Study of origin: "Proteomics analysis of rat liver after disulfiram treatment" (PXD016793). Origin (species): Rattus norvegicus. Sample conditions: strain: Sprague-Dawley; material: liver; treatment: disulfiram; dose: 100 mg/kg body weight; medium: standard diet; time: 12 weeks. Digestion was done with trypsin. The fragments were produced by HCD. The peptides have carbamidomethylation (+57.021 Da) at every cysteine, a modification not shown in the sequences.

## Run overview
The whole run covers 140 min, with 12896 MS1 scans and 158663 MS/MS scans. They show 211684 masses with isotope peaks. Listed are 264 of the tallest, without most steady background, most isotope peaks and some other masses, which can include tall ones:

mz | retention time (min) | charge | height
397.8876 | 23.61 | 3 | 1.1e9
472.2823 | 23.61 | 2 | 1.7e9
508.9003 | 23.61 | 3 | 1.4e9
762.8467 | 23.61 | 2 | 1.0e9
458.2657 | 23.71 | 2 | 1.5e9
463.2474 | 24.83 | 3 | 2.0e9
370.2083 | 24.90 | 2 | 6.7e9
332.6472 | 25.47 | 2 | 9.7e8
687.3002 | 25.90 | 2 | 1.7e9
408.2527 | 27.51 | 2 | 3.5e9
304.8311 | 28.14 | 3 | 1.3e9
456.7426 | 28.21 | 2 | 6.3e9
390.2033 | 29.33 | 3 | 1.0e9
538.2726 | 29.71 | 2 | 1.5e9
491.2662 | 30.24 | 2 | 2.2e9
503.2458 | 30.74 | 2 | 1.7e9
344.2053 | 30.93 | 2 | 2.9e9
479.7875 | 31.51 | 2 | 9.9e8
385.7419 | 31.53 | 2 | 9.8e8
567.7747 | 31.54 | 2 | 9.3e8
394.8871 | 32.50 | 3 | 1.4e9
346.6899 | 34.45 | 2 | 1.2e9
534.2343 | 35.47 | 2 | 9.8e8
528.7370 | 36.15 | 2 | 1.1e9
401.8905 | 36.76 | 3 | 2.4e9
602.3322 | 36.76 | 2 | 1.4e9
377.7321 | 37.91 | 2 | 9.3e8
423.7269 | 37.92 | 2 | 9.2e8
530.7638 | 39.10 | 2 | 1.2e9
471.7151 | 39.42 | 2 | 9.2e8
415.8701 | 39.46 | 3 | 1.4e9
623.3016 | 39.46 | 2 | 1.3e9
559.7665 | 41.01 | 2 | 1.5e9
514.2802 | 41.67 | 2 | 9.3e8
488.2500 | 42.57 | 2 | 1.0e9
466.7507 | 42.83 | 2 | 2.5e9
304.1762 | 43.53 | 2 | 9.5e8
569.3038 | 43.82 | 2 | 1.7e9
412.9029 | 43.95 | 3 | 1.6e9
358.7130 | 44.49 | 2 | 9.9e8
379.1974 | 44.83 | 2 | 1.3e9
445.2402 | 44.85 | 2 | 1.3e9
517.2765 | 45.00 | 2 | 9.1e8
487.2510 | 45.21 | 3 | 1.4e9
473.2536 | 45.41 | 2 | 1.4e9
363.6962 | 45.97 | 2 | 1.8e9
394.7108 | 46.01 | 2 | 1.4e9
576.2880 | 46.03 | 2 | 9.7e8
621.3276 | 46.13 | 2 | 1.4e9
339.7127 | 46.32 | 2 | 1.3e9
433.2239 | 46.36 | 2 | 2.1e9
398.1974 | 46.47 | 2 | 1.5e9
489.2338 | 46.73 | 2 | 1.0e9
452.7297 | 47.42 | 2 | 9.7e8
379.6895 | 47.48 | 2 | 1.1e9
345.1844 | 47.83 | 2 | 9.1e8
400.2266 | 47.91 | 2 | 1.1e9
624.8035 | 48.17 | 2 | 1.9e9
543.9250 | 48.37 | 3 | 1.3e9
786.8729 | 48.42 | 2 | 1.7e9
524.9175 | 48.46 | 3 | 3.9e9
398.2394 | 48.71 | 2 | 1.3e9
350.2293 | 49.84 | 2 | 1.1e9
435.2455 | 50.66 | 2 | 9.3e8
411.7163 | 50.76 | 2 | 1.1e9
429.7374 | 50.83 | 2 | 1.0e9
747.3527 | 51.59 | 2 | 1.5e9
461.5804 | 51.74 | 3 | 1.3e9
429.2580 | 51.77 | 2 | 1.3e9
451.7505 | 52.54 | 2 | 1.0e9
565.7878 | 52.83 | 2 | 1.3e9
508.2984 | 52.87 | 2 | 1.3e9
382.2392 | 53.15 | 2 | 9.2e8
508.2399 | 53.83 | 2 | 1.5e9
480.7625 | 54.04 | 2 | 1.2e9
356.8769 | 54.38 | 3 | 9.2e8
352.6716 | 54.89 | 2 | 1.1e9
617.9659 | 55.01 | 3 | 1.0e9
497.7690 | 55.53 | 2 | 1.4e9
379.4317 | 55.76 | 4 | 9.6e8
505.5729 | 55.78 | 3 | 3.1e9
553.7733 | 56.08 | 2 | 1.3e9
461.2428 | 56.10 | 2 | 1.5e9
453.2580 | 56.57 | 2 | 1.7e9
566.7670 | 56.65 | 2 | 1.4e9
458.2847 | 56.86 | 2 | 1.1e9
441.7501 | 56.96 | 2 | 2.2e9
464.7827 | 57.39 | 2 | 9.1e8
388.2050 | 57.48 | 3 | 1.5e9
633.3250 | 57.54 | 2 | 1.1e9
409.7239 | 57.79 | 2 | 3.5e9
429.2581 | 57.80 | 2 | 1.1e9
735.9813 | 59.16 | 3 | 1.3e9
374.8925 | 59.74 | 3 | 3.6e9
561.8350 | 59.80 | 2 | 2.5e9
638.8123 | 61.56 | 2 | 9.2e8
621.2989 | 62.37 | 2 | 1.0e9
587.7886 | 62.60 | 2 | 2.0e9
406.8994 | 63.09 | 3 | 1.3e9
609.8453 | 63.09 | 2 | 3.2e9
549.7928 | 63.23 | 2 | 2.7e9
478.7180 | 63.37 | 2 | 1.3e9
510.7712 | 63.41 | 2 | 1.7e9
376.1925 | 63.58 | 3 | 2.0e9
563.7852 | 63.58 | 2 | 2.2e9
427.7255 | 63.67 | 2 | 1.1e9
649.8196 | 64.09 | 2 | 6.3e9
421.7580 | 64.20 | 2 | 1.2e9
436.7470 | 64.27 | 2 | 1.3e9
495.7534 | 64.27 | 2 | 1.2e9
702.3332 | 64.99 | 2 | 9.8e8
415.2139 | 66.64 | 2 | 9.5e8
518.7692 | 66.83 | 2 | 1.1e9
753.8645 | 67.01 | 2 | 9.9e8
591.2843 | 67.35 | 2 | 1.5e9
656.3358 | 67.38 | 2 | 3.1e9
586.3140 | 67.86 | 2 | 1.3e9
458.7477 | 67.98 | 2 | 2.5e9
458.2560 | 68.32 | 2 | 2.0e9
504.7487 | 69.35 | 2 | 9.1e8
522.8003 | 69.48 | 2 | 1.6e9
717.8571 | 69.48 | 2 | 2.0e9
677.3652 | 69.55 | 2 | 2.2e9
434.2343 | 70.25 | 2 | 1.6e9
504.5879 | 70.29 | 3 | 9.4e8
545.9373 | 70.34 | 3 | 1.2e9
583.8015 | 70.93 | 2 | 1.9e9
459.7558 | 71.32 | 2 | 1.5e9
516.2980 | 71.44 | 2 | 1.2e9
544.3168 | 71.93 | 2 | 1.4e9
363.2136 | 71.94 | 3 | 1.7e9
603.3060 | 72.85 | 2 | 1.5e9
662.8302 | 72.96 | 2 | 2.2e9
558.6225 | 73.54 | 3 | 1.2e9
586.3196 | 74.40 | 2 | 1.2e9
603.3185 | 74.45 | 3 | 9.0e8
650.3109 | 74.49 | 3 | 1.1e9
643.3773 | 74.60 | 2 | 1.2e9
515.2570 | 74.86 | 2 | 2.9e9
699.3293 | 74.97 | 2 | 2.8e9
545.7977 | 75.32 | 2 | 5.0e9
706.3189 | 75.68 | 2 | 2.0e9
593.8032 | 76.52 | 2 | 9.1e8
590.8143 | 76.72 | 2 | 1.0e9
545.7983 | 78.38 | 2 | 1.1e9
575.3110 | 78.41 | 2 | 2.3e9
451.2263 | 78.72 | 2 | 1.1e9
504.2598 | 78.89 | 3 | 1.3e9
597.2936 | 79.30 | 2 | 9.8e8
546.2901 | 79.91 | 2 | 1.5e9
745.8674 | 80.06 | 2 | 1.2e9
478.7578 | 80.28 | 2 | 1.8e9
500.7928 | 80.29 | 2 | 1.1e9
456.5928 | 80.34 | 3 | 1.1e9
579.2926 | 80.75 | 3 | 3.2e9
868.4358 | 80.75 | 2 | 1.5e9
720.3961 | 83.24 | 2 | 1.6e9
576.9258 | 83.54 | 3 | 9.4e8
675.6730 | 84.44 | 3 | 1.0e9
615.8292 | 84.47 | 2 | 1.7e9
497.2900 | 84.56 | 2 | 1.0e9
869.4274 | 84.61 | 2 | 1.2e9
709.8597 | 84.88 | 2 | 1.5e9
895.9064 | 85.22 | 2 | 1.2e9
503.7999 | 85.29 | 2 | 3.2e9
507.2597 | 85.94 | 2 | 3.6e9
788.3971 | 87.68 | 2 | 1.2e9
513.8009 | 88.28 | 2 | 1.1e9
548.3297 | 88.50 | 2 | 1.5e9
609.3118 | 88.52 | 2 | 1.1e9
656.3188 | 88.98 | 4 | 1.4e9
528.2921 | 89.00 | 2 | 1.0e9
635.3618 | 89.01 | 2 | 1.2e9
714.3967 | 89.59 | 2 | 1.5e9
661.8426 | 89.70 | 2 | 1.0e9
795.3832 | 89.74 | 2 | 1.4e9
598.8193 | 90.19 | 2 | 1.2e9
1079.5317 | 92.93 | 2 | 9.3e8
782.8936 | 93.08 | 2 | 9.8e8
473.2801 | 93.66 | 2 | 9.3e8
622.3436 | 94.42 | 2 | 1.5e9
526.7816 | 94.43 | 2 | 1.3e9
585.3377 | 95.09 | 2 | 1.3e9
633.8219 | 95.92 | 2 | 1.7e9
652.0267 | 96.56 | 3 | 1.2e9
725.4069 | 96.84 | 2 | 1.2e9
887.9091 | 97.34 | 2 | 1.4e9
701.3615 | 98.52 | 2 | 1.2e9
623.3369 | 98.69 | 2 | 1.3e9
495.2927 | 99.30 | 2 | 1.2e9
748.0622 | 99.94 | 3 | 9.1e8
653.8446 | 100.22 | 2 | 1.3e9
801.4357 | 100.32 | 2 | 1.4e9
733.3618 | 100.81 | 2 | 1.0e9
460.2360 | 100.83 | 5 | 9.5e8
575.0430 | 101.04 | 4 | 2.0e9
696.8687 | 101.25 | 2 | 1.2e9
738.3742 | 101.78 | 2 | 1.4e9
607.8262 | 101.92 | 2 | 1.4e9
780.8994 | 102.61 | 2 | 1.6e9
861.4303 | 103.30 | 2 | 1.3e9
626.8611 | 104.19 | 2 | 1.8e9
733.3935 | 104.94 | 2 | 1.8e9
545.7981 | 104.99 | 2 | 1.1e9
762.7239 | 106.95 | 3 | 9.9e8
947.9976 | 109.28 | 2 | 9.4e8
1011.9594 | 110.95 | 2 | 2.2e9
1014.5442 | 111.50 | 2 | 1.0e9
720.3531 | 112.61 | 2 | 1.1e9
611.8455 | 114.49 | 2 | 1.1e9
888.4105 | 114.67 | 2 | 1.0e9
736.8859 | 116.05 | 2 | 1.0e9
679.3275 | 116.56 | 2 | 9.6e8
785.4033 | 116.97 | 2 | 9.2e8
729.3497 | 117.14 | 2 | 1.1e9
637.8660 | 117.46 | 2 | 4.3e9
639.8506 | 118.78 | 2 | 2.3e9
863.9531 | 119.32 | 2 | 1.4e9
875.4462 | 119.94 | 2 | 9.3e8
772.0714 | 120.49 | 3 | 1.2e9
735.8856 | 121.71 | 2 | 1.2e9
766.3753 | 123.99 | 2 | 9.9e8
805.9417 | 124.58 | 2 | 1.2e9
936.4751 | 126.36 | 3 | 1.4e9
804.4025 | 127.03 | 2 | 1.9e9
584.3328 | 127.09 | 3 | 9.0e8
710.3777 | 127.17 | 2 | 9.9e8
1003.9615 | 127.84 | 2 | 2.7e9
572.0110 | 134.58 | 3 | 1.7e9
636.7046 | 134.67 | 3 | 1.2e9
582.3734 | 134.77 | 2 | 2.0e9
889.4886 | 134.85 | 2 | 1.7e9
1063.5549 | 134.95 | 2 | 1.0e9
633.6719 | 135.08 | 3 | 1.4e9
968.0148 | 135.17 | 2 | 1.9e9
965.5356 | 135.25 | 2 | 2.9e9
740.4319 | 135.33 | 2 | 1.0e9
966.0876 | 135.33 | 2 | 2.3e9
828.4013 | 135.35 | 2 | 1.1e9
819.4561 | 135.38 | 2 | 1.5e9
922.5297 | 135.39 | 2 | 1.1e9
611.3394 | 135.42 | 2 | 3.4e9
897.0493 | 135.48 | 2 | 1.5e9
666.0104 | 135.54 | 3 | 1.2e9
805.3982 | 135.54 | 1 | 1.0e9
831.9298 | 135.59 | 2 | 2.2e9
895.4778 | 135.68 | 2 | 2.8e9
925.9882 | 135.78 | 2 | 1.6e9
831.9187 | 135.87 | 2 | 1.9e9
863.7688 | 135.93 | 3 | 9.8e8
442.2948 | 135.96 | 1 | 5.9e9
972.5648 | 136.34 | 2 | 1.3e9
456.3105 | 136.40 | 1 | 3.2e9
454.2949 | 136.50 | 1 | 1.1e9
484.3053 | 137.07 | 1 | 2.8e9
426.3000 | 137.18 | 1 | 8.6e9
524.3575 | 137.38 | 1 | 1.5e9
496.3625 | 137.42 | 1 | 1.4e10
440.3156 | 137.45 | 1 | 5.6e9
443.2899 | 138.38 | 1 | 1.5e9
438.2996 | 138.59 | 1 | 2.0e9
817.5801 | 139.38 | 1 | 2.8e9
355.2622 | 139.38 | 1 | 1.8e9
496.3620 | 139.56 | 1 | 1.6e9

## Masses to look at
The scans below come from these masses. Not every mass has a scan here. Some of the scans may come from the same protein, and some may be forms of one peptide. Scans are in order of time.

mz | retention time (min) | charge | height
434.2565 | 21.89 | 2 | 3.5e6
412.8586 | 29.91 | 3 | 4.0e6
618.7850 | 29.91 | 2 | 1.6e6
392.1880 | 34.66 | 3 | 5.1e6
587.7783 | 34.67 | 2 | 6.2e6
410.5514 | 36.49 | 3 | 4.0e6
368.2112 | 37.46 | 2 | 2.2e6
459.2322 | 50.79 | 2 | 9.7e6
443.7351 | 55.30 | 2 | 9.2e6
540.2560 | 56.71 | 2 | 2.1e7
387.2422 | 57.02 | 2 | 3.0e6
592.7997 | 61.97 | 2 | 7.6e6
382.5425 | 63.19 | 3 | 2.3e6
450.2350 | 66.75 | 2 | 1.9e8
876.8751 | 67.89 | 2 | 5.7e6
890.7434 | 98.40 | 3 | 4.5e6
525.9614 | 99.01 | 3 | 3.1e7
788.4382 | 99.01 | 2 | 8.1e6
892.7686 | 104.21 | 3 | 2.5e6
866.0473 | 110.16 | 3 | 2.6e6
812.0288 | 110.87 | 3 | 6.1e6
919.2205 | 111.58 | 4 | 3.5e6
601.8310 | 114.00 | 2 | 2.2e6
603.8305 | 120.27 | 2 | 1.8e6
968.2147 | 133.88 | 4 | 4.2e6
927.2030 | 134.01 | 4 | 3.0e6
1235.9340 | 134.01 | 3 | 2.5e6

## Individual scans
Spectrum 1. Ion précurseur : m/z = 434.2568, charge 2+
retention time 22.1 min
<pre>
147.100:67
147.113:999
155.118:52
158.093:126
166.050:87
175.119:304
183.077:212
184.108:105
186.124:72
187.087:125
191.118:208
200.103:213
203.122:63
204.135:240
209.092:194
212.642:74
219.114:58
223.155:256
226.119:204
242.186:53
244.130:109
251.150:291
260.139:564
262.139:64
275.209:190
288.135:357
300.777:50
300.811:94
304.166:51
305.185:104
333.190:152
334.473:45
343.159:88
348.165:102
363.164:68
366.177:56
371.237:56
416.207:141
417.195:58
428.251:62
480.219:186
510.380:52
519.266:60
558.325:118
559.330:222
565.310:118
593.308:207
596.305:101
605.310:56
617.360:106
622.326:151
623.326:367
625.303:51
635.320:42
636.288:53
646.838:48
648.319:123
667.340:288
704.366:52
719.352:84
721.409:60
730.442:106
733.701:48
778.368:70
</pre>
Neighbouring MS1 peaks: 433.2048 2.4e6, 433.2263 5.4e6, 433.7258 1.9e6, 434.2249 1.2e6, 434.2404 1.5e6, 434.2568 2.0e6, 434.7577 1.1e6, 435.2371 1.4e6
Top hit: HLNDLKK 95%
Marked peaks:
- y(1), 147.113
- a(2), 223.155
- b(2), 251.150
- y(2), 275.209
- internal LND, 343.159
- b(3)-NH3, 348.165
- b(4), 480.219
- a(5), 565.310
- b(5), 593.308
- y(5), 617.360
- b(6)-NH3, 704.366
- b(6), 721.409
- y(6), 730.442

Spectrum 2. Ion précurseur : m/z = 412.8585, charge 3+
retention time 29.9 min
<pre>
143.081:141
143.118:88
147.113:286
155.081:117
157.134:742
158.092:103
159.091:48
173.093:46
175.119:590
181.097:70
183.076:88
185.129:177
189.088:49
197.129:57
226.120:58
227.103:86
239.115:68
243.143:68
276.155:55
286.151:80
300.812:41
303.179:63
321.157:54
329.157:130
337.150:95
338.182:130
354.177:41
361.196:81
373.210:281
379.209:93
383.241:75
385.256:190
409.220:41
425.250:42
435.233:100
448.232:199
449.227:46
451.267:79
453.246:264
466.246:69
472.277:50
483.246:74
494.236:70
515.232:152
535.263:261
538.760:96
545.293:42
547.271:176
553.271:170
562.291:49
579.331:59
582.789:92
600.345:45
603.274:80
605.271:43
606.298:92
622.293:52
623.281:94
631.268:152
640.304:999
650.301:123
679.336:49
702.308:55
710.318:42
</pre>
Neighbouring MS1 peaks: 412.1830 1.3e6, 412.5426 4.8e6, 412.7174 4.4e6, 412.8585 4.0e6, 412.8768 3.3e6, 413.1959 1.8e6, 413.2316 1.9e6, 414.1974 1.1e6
Top hit: SEREEASSWR 99%
Marked peaks:
- y(1)-NH3, 158.092
- imm. W, 159.091
- y(1), 175.119
- a(2), 189.088
- y(2), 361.196
- y(3), 448.232
- y(4), 535.263
- a(5), 603.274
- y(5), 606.298
- b(5), 631.268
- b(6), 702.308

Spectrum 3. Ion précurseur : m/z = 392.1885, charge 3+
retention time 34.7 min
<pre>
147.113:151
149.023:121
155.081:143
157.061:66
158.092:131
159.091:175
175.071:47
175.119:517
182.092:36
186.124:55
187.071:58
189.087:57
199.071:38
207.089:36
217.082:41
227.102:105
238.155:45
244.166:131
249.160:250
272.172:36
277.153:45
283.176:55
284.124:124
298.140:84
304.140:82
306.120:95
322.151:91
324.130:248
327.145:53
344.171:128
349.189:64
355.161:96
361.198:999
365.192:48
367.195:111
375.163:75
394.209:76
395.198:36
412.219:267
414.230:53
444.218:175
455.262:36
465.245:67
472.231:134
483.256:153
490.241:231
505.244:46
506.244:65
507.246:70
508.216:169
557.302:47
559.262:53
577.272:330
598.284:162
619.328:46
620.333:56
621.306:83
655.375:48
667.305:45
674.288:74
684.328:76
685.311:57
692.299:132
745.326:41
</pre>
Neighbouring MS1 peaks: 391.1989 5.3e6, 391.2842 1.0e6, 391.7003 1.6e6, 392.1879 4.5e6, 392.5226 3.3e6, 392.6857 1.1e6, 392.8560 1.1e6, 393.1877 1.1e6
Top hit: KGPEADSEWR 99%
Marked peaks:
- internal GP, 155.081
- y(1)-NH3, 158.092
- imm. W, 159.091
- y(1), 175.119
- b(2), 186.124
- internal AD, 187.071
- internal SE-CO, 189.087
- internal SE-H2O, 199.071
- internal SE, 217.082
- internal PE, 227.102
- b(3), 283.176
- internal GPE, 284.124
- internal PEA, 298.140
- y(2)-NH3, 344.171
- internal GPEA, 355.161
- y(2), 361.198
- b(4)-H2O, 394.209
- b(4), 412.219
- a(5), 455.262
- b(5)-H2O, 465.245
- y(3)-H2O, 472.231
- b(5), 483.256
- y(3), 490.241
- y(4)-H2O, 559.262
- y(4), 577.272
- b(6), 598.284
- b(7)-H2O, 667.305
- y(5)-H2O, 674.288
- b(7), 685.311
- y(5), 692.299
- y(6)-H2O, 745.326

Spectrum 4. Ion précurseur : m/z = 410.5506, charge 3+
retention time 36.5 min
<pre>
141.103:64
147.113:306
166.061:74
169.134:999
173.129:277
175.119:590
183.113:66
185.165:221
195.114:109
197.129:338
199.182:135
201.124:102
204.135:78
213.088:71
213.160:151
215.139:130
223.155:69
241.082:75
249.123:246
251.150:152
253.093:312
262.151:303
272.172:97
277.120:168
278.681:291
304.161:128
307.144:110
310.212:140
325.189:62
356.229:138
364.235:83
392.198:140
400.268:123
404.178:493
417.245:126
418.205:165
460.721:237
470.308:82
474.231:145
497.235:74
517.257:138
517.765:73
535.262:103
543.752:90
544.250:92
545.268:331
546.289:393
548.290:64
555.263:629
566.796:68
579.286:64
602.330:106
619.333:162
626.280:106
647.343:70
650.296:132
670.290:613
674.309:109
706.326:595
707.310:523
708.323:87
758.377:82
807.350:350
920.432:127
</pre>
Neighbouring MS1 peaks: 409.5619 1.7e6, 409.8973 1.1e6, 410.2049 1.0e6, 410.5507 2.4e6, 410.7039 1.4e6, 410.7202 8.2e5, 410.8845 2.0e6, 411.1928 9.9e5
Top hit: unknown

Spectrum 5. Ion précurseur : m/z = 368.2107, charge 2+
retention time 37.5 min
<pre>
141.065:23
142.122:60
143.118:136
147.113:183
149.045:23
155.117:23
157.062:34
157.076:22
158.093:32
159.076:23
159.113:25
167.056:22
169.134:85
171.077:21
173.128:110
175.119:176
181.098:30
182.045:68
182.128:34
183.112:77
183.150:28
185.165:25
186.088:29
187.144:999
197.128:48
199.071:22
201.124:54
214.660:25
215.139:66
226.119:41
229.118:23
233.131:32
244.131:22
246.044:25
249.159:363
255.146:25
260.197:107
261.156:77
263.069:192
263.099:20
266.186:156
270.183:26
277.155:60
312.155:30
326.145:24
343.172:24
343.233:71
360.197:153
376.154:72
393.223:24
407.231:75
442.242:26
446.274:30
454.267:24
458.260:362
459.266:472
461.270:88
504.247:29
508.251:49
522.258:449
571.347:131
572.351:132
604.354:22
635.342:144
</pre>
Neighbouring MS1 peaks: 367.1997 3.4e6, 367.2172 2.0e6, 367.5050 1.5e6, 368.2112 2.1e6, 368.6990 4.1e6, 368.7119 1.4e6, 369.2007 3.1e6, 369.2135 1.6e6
Top hit: YLVAGGR 70% or another sequence or form 30%
Marked peaks:
- y(1)-NH3, 158.093
- y(1), 175.119
- internal AGG, 186.088
- a(2), 249.159
- b(2), 277.155
- y(4)-NH3, 343.172
- y(4), 360.197
- y(5)-NH3, 442.242
- y(5), 459.266
- y(6), 572.351

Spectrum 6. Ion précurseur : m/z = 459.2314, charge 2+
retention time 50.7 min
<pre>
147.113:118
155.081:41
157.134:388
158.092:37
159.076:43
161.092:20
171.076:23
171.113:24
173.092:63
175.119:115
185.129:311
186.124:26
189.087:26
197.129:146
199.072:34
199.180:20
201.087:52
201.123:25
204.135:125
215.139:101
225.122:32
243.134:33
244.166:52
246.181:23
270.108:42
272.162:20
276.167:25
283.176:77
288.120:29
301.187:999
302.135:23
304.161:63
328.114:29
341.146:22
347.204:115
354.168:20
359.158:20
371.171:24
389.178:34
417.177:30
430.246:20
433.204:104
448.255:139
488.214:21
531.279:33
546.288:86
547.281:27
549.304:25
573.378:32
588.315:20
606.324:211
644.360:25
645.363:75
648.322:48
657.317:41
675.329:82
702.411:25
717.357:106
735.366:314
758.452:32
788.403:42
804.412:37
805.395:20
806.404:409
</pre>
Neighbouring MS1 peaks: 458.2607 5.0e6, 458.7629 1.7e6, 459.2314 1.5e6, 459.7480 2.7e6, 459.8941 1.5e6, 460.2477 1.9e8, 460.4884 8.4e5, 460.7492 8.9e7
Top hit: ELEIEER 90%
Marked peaks:
- y(1)-NH3, 158.092
- y(1), 175.119
- a(2), 215.139
- b(2)-H2O, 225.122
- b(2), 243.134
- y(2), 304.161
- b(3)-H2O, 354.168
- y(3), 433.204
- y(4), 546.288
- y(5)-H2O, 657.317
- y(5), 675.329

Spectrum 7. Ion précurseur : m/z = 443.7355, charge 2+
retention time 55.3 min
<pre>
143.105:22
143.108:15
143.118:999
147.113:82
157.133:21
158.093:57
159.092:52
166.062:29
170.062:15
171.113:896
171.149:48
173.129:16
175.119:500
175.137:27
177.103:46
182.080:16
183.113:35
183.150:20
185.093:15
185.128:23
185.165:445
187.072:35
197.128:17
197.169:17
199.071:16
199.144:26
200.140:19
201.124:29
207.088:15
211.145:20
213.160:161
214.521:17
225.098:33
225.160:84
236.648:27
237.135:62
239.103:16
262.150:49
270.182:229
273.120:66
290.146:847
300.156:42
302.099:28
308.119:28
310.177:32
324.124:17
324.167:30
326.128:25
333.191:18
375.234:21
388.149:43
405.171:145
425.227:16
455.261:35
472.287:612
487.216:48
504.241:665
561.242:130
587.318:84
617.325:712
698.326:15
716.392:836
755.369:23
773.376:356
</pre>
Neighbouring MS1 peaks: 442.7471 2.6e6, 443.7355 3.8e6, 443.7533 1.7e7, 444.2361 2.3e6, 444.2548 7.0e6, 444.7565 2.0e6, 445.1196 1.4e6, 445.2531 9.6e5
Top hit: LGEDPLSR 99%
Marked peaks:
- a(2), 143.118
- y(1)-NH3, 158.093
- b(2), 171.113
- internal LS-CO, 173.129
- y(1), 175.119
- internal LS-H2O, 183.113
- internal PL-CO, 183.150
- internal GE, 187.072
- internal LS, 201.124
- internal PL, 211.145
- y(4)²⁺, 236.648
- y(2), 262.150
- b(3), 300.156
- internal GED, 302.099
- y(3), 375.234
- y(4)-NH3, 455.261
- y(4), 472.287
- y(5), 587.318
- y(7)-H2O, 755.369
- y(7), 773.376

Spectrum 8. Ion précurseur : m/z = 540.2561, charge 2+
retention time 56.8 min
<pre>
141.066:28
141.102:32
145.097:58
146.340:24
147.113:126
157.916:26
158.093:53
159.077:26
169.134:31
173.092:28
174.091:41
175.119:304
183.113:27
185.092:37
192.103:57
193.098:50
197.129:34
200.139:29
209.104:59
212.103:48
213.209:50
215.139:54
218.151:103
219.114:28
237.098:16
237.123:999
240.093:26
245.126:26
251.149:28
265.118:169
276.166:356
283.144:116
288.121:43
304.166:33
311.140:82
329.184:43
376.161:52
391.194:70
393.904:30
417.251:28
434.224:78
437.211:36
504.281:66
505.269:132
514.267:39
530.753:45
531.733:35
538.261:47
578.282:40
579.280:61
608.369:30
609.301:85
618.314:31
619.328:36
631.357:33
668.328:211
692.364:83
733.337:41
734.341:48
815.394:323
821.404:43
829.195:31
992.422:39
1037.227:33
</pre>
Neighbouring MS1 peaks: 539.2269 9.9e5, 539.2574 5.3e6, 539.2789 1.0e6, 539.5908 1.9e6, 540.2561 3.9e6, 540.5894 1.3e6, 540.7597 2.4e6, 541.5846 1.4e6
Top hit: TYFYASEAK 99%
Marked peaks:
- internal AS-H2O, 141.066
- y(1), 147.113
- internal AS, 159.077
- y(2)-H2O, 200.139
- y(4)-NH3²⁺, 209.104
- y(2), 218.151
- a(2), 237.123
- b(2), 265.118
- internal YF-CO, 283.144
- internal ASE, 288.121
- internal YF, 311.140
- y(3)-H2O, 329.184
- y(4), 434.224
- y(6), 668.328
- y(7), 815.394

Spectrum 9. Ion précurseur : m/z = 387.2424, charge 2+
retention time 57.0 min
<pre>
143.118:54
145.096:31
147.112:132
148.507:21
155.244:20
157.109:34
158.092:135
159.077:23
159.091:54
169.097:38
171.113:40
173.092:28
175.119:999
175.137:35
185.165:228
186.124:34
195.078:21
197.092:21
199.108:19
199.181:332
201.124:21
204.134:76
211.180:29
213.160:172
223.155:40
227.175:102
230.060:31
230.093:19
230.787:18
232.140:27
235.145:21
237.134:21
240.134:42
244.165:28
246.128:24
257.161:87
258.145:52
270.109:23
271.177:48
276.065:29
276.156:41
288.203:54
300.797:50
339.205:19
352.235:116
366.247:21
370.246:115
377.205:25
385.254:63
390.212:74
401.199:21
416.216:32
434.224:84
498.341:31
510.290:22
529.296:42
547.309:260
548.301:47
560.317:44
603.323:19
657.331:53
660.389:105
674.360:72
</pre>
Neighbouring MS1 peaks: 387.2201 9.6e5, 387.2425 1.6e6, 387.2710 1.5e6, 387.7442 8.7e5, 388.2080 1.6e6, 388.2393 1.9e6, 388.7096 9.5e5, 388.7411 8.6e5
Top hit: LLLGTEK 95%
Marked peaks:
- y(1), 147.112
- a(2), 199.181
- b(2), 227.175
- y(2)-H2O, 258.145
- y(2), 276.156
- y(3), 377.205
- y(4)-H2O, 416.216
- y(4), 434.224
- y(5)-H2O, 529.296
- y(5), 547.309
- y(6), 660.389

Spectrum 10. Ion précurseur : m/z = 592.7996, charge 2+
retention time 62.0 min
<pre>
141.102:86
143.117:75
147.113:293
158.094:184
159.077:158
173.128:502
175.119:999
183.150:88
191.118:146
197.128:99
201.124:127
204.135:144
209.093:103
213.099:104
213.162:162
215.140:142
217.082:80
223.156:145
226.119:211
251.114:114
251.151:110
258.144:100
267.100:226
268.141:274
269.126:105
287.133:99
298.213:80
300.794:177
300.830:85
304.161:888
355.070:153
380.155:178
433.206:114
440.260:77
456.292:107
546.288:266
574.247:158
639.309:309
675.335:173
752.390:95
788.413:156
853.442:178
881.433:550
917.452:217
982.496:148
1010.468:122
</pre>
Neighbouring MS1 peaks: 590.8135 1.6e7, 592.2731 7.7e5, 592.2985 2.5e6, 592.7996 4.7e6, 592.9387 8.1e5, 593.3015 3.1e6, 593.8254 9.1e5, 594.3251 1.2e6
Relative to scan 6, this peptide measures about 267.14 Da heavier. Shared peaks include scan 6's y(1), y(2), y(3), y(4) and y(5).
Top hit: (-17.03)-QRELEIEER 99%
Marked peaks:
- y(1)-NH3, 158.094
- y(1), 175.119
- b(2)-NH3, 251.114
- b(2), 268.141
- y(2)-NH3, 287.133
- y(2), 304.161
- b(3)-NH3, 380.155
- y(3), 433.206
- y(4), 546.288
- b(5), 639.309
- y(5), 675.335
- b(6), 752.390
- y(6), 788.413
- a(7), 853.442
- b(7), 881.433
- y(7), 917.452
- b(8), 1010.468

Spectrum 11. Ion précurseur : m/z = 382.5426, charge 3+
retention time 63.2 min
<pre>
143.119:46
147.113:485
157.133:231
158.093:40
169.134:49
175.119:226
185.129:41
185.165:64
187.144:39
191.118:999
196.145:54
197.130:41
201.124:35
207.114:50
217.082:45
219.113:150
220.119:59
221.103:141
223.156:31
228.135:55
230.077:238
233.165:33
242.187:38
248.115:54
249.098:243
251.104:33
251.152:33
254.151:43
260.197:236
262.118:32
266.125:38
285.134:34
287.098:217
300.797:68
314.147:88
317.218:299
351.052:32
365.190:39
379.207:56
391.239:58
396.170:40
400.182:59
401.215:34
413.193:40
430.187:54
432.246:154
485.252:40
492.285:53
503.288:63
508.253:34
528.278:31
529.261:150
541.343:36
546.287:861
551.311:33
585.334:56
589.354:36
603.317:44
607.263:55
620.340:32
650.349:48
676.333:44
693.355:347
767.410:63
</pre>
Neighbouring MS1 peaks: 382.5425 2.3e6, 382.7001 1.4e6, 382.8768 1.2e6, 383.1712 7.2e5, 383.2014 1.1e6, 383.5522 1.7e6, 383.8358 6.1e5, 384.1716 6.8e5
Top hit: LQHFQTMLK 90%
Marked peaks:
- y(1), 147.113
- y(2)-H2O, 242.187
- y(2), 260.197
- b(3), 379.207
- y(3), 391.239
- y(4), 492.285
- y(8)-NH3²⁺, 508.253
- y(5)-NH3, 603.317
- y(5), 620.340
- y(6), 767.410

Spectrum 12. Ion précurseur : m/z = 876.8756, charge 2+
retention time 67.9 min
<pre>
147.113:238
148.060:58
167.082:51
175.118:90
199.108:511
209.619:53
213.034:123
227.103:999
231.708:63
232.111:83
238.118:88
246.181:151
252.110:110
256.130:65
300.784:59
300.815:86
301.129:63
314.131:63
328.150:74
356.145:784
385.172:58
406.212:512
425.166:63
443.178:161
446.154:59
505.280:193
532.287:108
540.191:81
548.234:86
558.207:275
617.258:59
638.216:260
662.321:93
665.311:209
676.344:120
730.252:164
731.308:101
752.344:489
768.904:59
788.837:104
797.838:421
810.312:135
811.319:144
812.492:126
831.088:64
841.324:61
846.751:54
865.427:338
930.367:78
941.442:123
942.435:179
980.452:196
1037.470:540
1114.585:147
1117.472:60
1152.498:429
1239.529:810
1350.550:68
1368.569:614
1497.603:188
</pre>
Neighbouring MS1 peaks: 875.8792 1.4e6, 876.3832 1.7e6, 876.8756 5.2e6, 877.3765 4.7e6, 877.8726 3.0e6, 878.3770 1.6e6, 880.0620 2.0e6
Top hit: ASPEESDGDLSCVCVK 99%
Marked peaks:
- y(1), 147.113
- internal PE-CO, 199.108
- internal PE, 227.103
- b(3)-H2O, 238.118
- y(2), 246.181
- b(3), 256.130
- internal PEE, 356.145
- b(4), 385.172
- y(3), 406.212
- internal SPEE, 443.178
- y(4), 505.280
- internal PEESD, 558.207
- y(5), 665.311
- y(6), 752.344
- y(14)-H2O²⁺, 788.837
- y(14)²⁺, 797.838
- y(7), 865.427
- y(8), 980.452
- y(9), 1037.470
- y(10), 1152.498
- y(11), 1239.529
- y(12)-H2O, 1350.550
- y(12), 1368.569
- y(13), 1497.603

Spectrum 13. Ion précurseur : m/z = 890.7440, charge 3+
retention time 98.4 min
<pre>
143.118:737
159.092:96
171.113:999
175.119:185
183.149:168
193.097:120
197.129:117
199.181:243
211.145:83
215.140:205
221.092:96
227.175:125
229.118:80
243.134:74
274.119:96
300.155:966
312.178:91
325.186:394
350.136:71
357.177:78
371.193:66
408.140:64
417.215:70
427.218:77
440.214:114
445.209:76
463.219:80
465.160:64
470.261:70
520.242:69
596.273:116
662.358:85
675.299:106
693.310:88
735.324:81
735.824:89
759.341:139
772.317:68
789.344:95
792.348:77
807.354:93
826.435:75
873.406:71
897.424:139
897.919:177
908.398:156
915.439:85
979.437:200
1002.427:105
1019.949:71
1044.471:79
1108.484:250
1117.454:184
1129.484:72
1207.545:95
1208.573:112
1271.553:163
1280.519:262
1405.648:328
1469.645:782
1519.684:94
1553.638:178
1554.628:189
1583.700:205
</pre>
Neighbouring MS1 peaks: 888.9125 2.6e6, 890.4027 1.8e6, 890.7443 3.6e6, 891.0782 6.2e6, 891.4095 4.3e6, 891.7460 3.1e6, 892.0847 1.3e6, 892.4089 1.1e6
Top hit: AVEIGYEDPINPTYEATNAM(+15.99)YHR 99%
Marked peaks:
- a(2), 143.118
- b(2), 171.113
- y(1), 175.119
- internal PI-CO, 183.149
- internal GY-CO, 193.097
- internal PI, 211.145
- internal EI-CO, 215.140
- internal GY, 221.092
- internal VE, 229.118
- internal EI, 243.134
- b(3), 300.155
- y(2), 312.178
- internal PIN, 325.186
- internal GYE, 350.136
- internal YED, 408.140
- internal DPIN, 440.214
- internal EIGY, 463.219
- internal GYED, 465.160
- b(5), 470.261
- y(5), 693.310
- y(12)²⁺, 735.324
- y(12)²⁺ isotope, 735.824
- y(13)²⁺, 792.348
- y(6), 807.354
- y(15)²⁺, 897.424
- y(15)²⁺ isotope, 897.919
- y(7), 908.398
- y(8)-CH4SO, 915.439
- y(8), 979.437
- y(9), 1108.484
- y(19)²⁺, 1129.484
- y(10)-CH4SO, 1207.545
- y(10), 1271.553
- y(12)-CH4SO, 1405.648
- y(12), 1469.645
- y(13)-CH4SO, 1519.684
- y(13), 1583.700
Apparently also in the isolation window: LISWYDNEYGYSNR, 2+, precursor 890.40. Ions: b(2) 227.175, y(5) 596.273, y(6) 759.341, y(8) 1002.427, y(9) 1117.454, y(10) 1280.519

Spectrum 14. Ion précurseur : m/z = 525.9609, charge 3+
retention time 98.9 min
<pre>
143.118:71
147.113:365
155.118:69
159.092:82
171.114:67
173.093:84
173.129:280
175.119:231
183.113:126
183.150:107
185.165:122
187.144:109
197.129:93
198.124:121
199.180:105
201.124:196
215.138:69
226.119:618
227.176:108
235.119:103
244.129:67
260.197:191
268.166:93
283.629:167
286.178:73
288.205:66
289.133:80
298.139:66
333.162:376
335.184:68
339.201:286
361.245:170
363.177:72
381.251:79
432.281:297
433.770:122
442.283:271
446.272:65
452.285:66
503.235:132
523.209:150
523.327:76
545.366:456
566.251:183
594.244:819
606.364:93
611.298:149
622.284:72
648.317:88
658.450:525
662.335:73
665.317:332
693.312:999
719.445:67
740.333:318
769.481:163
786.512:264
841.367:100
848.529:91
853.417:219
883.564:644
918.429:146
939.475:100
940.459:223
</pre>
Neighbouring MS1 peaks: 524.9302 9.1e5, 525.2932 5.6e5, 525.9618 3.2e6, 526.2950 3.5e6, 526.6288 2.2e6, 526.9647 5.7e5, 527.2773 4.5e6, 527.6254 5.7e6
Top hit: AGPHCAVPQLIATLK 99%
Marked peaks:
- internal AV-CO, 143.118
- y(1), 147.113
- internal AV, 171.114
- internal AT, 173.093
- internal TL-CO, 187.144
- internal VP, 197.129
- a(3), 198.124
- internal LI-CO, 199.180
- internal TL, 215.138
- b(3), 226.119
- internal LI, 227.176
- internal PH, 235.119
- y(2), 260.197
- internal AVP, 268.166
- internal IAT, 286.178
- a(4), 335.184
- internal PQL, 339.201
- y(3), 361.245
- b(4), 363.177
- y(4), 432.281
- y(8)-NH3²⁺, 433.770
- y(8)²⁺, 442.283
- internal PQLI, 452.285
- b(5), 523.209
- internal PQLIA, 523.327
- y(5), 545.366
- a(6), 566.251
- b(6), 594.244
- y(6), 658.450
- a(7), 665.317
- b(7), 693.312
- y(7)-NH3, 769.481
- y(7), 786.512
- y(8), 883.564
- b(9), 918.429

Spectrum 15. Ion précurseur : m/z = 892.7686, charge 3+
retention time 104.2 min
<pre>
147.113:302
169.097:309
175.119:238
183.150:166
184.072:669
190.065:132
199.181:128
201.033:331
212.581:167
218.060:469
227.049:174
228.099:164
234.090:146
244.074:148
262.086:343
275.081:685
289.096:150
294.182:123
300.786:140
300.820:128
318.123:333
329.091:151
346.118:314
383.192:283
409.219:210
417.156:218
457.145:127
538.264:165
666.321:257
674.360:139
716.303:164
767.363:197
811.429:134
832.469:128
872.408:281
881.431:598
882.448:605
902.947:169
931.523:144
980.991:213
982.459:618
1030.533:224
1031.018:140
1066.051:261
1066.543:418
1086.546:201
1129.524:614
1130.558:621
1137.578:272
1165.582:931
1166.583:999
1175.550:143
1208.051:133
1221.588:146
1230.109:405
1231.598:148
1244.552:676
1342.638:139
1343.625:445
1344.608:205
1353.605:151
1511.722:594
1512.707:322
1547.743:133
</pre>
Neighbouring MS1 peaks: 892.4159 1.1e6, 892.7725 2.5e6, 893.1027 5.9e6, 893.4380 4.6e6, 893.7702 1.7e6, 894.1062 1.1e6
Top hit: GCGAAEAVRPPVPAVDFTNTQEAYR 99%
Marked peaks:
- internal PA, 169.097
- y(1), 175.119
- a(2), 190.065
- b(2), 218.060
- b(3), 275.081
- internal CGA, 289.096
- internal PPV, 294.182
- a(4), 318.123
- b(4), 346.118
- internal PAVD, 383.192
- y(3), 409.219
- b(5), 417.156
- y(4), 538.264
- y(5), 666.321
- b(8), 716.303
- y(6), 767.363
- b(9), 872.408
- y(16)²⁺, 902.947
- y(17)²⁺, 980.991
- y(8), 982.459
- y(18)²⁺, 1030.533
- y(19)²⁺, 1066.051
- y(9), 1129.524
- y(20)²⁺, 1130.558
- a(12), 1137.578
- b(12), 1165.582
- b(12) isotope, 1166.583
- y(23)²⁺, 1230.109
- y(10), 1244.552
- y(11), 1343.625
- y(13), 1511.722

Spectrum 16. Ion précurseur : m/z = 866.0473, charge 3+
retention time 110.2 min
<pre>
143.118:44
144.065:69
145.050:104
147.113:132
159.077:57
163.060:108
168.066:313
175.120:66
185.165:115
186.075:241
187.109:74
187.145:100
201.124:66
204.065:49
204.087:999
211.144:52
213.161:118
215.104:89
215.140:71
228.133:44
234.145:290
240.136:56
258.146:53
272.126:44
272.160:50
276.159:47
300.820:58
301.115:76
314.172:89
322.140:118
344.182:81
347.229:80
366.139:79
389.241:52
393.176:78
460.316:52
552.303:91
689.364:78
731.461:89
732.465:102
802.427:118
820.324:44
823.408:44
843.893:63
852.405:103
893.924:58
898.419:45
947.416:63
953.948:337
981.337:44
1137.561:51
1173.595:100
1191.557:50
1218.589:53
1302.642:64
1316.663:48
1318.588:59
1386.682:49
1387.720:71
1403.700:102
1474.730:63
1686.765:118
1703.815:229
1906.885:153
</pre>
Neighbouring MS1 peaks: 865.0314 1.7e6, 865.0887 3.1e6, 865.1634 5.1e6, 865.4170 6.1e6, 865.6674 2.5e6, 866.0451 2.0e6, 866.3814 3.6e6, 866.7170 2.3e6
Top hit: DN(+892.32)ATEEEILHYLEK 90%
Marked peaks:
- HexNAc fragment oxonium, 144.065
- y(1), 147.113
- HexNAc-2H2O oxonium, 168.066
- HexNAc-H2O oxonium, 186.075
- HexNAc oxonium, 204.087
- y(2)-H2O, 258.146
- y(2), 276.159
- b(3), 301.115
- HexHexNAc oxonium, 366.139
- y(3), 389.241
- y(4), 552.303
- y(5), 689.364
- Y0²⁺, 852.405
- Y1²⁺, 953.948
- y(9), 1173.595
- y(10), 1302.642
- y(11)-NH3, 1386.682
- y(11), 1403.700
- y(12), 1474.730
- Y0, 1703.815
- Y1, 1906.885

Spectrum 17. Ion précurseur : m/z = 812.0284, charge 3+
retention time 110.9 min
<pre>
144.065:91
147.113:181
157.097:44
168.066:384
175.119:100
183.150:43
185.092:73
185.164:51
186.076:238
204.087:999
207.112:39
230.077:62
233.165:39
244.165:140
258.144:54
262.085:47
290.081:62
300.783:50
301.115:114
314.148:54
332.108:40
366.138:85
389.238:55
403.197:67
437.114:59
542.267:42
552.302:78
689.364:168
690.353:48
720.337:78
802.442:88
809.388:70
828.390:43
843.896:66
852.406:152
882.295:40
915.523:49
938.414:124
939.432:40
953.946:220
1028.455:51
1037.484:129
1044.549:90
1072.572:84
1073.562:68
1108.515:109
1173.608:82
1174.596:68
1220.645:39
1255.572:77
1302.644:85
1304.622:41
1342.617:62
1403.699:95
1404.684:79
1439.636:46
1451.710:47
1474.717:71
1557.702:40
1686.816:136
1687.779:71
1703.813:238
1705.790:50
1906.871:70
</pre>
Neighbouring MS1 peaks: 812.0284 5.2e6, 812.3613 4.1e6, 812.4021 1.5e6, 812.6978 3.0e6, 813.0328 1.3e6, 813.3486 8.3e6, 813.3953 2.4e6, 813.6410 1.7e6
Top hit: DN(+730.26)ATEEEILHYLEK 90%
Marked peaks:
- HexNAc fragment oxonium, 144.065
- y(1), 147.113
- HexNAc-2H2O oxonium, 168.066
- HexNAc-H2O oxonium, 186.076
- HexNAc oxonium, 204.087
- b(2), 230.077
- y(2)-H2O, 258.144
- b(3), 301.115
- HexHexNAc oxonium, 366.138
- y(3), 389.238
- y(4), 552.302
- y(5), 689.364
- y(6), 802.442
- Y0²⁺, 852.406
- y(7), 915.523
- Y1²⁺, 953.946
- y(9), 1173.608
- y(10), 1302.644
- y(11), 1403.699
- y(12), 1474.717
- b(13), 1557.702
- Y0, 1703.813
- Y1, 1906.871

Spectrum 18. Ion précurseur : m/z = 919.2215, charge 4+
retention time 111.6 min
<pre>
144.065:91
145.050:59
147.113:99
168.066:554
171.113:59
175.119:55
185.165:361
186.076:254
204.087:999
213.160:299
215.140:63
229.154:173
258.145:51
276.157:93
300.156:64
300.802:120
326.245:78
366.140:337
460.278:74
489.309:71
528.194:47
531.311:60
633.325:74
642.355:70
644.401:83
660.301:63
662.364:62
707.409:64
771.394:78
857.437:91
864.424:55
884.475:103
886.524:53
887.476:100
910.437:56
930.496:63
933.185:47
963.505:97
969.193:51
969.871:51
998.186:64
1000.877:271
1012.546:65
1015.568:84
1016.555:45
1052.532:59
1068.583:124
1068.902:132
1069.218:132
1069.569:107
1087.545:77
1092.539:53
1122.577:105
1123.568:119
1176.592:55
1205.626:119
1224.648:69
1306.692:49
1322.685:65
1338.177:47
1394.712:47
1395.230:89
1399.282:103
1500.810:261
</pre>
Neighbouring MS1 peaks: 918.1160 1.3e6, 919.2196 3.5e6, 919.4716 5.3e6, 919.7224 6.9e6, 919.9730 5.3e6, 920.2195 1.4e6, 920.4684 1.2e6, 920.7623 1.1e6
Top hit: LVIYLEHNLEKNSTKEEILAALEK with an N-glycan of about 876 Da, composition not settled 90%
Marked peaks:
- HexNAc fragment oxonium, 144.065
- y(1), 147.113
- HexNAc-2H2O oxonium, 168.066
- a(2), 185.165
- HexNAc-H2O oxonium, 186.076
- HexNAc oxonium, 204.087
- b(2), 213.160
- y(2)-H2O, 258.145
- y(2), 276.157
- b(3), 326.245
- HexHexNAc oxonium, 366.140
- y(4), 460.278
- b(4), 489.309
- Hex2HexNAc oxonium, 528.194
- y(5), 531.311
- y(6), 644.401
- b(23)³⁺, 884.475
- y(8), 886.524
- Y0³⁺, 933.185
- Y1³⁺, 1000.877
- y(9), 1015.568
- b(18)-H2O²⁺, 1068.583
- Y3³⁺, 1122.577
- Y4³⁺, 1176.592
- b(10), 1224.648
- Y0²⁺, 1399.282
- Y1²⁺, 1500.810

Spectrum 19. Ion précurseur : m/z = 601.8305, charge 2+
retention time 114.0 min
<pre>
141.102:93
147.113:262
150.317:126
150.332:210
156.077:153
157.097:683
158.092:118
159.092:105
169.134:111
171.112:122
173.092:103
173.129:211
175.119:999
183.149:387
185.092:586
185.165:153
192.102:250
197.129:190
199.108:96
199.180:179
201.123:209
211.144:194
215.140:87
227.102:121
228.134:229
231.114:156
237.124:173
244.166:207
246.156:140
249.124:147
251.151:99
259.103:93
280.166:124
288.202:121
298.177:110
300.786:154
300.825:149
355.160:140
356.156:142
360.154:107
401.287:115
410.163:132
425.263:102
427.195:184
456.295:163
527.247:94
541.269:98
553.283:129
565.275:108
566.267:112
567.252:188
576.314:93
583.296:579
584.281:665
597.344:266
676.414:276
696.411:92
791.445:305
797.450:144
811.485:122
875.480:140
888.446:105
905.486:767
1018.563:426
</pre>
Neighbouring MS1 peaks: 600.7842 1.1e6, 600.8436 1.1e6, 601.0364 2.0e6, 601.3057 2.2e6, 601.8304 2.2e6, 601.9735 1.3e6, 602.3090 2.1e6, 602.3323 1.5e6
Top hit: SPLNDFQLLR 99%
Marked peaks:
- a(2), 157.097
- y(1)-NH3, 158.092
- y(1), 175.119
- b(2), 185.092
- b(3)-H2O, 280.166
- y(2), 288.202
- b(3), 298.177
- y(3), 401.287
- b(5), 527.247
- y(5), 676.414
- y(6), 791.445
- y(7), 905.486
- y(8), 1018.563

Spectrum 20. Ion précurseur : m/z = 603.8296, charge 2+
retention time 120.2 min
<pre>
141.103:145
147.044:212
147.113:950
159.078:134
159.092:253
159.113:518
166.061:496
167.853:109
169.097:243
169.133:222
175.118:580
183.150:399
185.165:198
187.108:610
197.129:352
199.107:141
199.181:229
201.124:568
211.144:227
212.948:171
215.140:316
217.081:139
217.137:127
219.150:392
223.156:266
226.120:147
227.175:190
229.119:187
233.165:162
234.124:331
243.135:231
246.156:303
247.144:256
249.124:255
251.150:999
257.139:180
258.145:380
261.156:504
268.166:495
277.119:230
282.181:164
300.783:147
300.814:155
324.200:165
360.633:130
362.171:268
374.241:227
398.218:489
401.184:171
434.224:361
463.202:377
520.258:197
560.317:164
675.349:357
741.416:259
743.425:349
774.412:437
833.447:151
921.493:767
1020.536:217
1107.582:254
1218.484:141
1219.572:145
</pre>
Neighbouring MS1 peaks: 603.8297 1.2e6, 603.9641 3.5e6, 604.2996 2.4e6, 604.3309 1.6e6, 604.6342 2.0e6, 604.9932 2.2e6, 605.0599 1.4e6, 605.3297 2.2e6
Top hit: VSVFVDWINK 99%
Marked peaks:
- y(1), 147.113
- imm. W, 159.092
- a(2), 159.113
- b(2)-H2O, 169.097
- b(2), 187.108
- y(2), 261.156
- b(3)-H2O, 268.166
- internal FVD, 362.171
- y(3), 374.241
- internal VDW, 401.184
- y(4), 560.317
- y(5), 675.349
- y(6), 774.412
- y(7), 921.493
- y(8), 1020.536
- y(9), 1107.582

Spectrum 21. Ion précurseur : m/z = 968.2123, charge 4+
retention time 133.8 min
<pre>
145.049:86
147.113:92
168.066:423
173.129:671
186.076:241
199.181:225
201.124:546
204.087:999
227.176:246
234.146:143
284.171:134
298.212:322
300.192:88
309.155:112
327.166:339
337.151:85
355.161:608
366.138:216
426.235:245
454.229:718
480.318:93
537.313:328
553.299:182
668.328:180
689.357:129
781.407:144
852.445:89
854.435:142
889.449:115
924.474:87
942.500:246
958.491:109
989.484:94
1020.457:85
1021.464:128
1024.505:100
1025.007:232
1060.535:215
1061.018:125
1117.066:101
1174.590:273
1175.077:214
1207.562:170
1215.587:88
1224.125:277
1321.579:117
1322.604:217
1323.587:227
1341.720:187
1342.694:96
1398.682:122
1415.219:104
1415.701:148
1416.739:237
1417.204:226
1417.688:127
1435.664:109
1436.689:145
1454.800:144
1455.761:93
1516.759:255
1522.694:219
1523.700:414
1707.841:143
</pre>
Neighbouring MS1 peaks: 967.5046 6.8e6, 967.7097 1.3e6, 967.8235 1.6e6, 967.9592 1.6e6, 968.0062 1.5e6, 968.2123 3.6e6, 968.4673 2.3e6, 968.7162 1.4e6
Top hit: no reliable match

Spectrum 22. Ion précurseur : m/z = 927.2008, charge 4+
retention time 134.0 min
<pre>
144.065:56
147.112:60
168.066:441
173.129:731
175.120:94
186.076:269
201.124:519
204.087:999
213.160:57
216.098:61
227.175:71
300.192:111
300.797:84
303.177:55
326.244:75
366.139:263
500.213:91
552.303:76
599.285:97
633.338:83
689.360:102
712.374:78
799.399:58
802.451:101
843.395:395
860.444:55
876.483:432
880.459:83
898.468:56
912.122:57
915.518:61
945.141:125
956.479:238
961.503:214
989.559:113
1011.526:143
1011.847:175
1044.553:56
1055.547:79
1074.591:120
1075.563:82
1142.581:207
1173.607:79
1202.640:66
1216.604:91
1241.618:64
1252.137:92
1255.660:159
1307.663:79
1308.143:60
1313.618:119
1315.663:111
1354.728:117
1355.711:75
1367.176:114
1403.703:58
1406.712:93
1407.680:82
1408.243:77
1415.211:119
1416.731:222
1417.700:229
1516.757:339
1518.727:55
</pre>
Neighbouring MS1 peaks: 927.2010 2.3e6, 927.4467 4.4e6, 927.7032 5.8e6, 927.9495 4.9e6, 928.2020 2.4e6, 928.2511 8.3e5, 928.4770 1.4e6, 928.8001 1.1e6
Top hit: TVVTEAGNLLKDNATEEEILHYLEK plus an N-glycan near 876 Da; its composition is open 90%
Marked peaks:
- HexNAc fragment oxonium, 144.065
- y(1), 147.112
- HexNAc-2H2O oxonium, 168.066
- a(2), 173.129
- HexNAc-H2O oxonium, 186.076
- b(2), 201.124
- HexNAc oxonium, 204.087
- internal LL, 227.175
- b(3), 300.192
- HexHexNAc oxonium, 366.139
- y(4), 552.303
- y(5), 689.360
- y(6), 802.451
- y(14)-H2O²⁺, 843.395
- y(7), 915.518
- Y1³⁺, 1011.526
- y(8), 1044.553
- y(9), 1173.607
- b(13), 1355.711
- y(11), 1403.703
- Y0²⁺, 1415.211
- Y1²⁺, 1516.757

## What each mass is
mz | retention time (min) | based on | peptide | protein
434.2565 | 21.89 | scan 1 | HLNDLKK | Pde4dip
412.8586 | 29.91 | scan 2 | SEREEASSWR | Eif3a
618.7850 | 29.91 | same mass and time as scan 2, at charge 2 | SEREEASSWR | Eif3a
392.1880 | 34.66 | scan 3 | KGPEADSEWR | Eif3a
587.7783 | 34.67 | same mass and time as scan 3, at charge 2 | KGPEADSEWR | Eif3a
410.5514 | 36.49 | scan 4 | unknown | -
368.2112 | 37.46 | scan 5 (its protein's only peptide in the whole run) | YLVAGGR (uncertain) | Crim1, if the peptide is right (rests on one peptide)
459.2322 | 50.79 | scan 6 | ELEIEER | Eif3a
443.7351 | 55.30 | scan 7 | LGEDPLSR | Eif3a
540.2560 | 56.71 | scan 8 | TYFYASEAK | Prodh
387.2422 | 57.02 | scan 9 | LLLGTEK | Psap
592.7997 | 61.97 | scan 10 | (-17.03)-QRELEIEER | Eif3a
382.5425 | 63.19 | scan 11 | LQHFQTMLK | Pid1
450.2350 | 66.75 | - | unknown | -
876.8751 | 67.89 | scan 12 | ASPEESDGDLSCVCVK | Pf4
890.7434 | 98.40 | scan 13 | AVEIGYEDPINPTYEATNAM(+15.99)YHR | Prodh
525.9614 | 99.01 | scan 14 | AGPHCAVPQLIATLK | Pf4
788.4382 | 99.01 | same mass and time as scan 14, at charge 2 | AGPHCAVPQLIATLK | Pf4
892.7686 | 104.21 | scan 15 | GCGAAEAVRPPVPAVDFTNTQEAYR | Prodh
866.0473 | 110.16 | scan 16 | DN(+892.32)ATEEEILHYLEK | Psap
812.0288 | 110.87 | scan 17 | DN(+730.26)ATEEEILHYLEK | Psap
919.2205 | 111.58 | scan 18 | LVIYLEHNLEKNSTKEEILAALEK carrying about 876 Da of N-glycan of unsettled composition | Psap
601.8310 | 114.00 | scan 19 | SPLNDFQLLR | Mst1
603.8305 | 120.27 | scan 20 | VSVFVDWINK | Mst1
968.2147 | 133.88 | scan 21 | unknown | -
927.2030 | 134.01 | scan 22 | TVVTEAGNLLKDNATEEEILHYLEK carrying about 876 Da of N-glycan of unsettled composition | Psap
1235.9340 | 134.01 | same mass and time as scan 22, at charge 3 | TVVTEAGNLLKDNATEEEILHYLEK carrying about 876 Da of N-glycan of unsettled composition | Psap

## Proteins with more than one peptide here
- Scans 2, 3, 6, 7 and 10: 5 peptides of Eukaryotic translation initiation factor 3 subunit A (Eif3a, Q1JU68). These scans cover residues 860-868, 878-885, 901-910 and 1276-1285 of its 1354 residues.
- Scans 8, 13 and 15: 3 peptides of Proline dehydrogenase (Prodh, F1MAR6). These scans cover residues 65-89, 225-233 and 480-502 of its 626 residues.
- Scans 9, 16, 17, 18 and 22: 4 peptides of Prosaposin (Psap, P10960). These scans cover residues 68-92, 445-468 and 518-524 of its 554 residues.
- Scans 12 and 14: 2 peptides of Platelet factor 4 (Pf4, P06765). These scans cover residues 33-48 and 67-81 of its 105 residues.
- Scans 19 and 20: 2 peptides of Hepatocyte growth factor-like protein (Mst1, F7FMS0). These scans cover residues 21-30 and 725-734 of its 739 residues.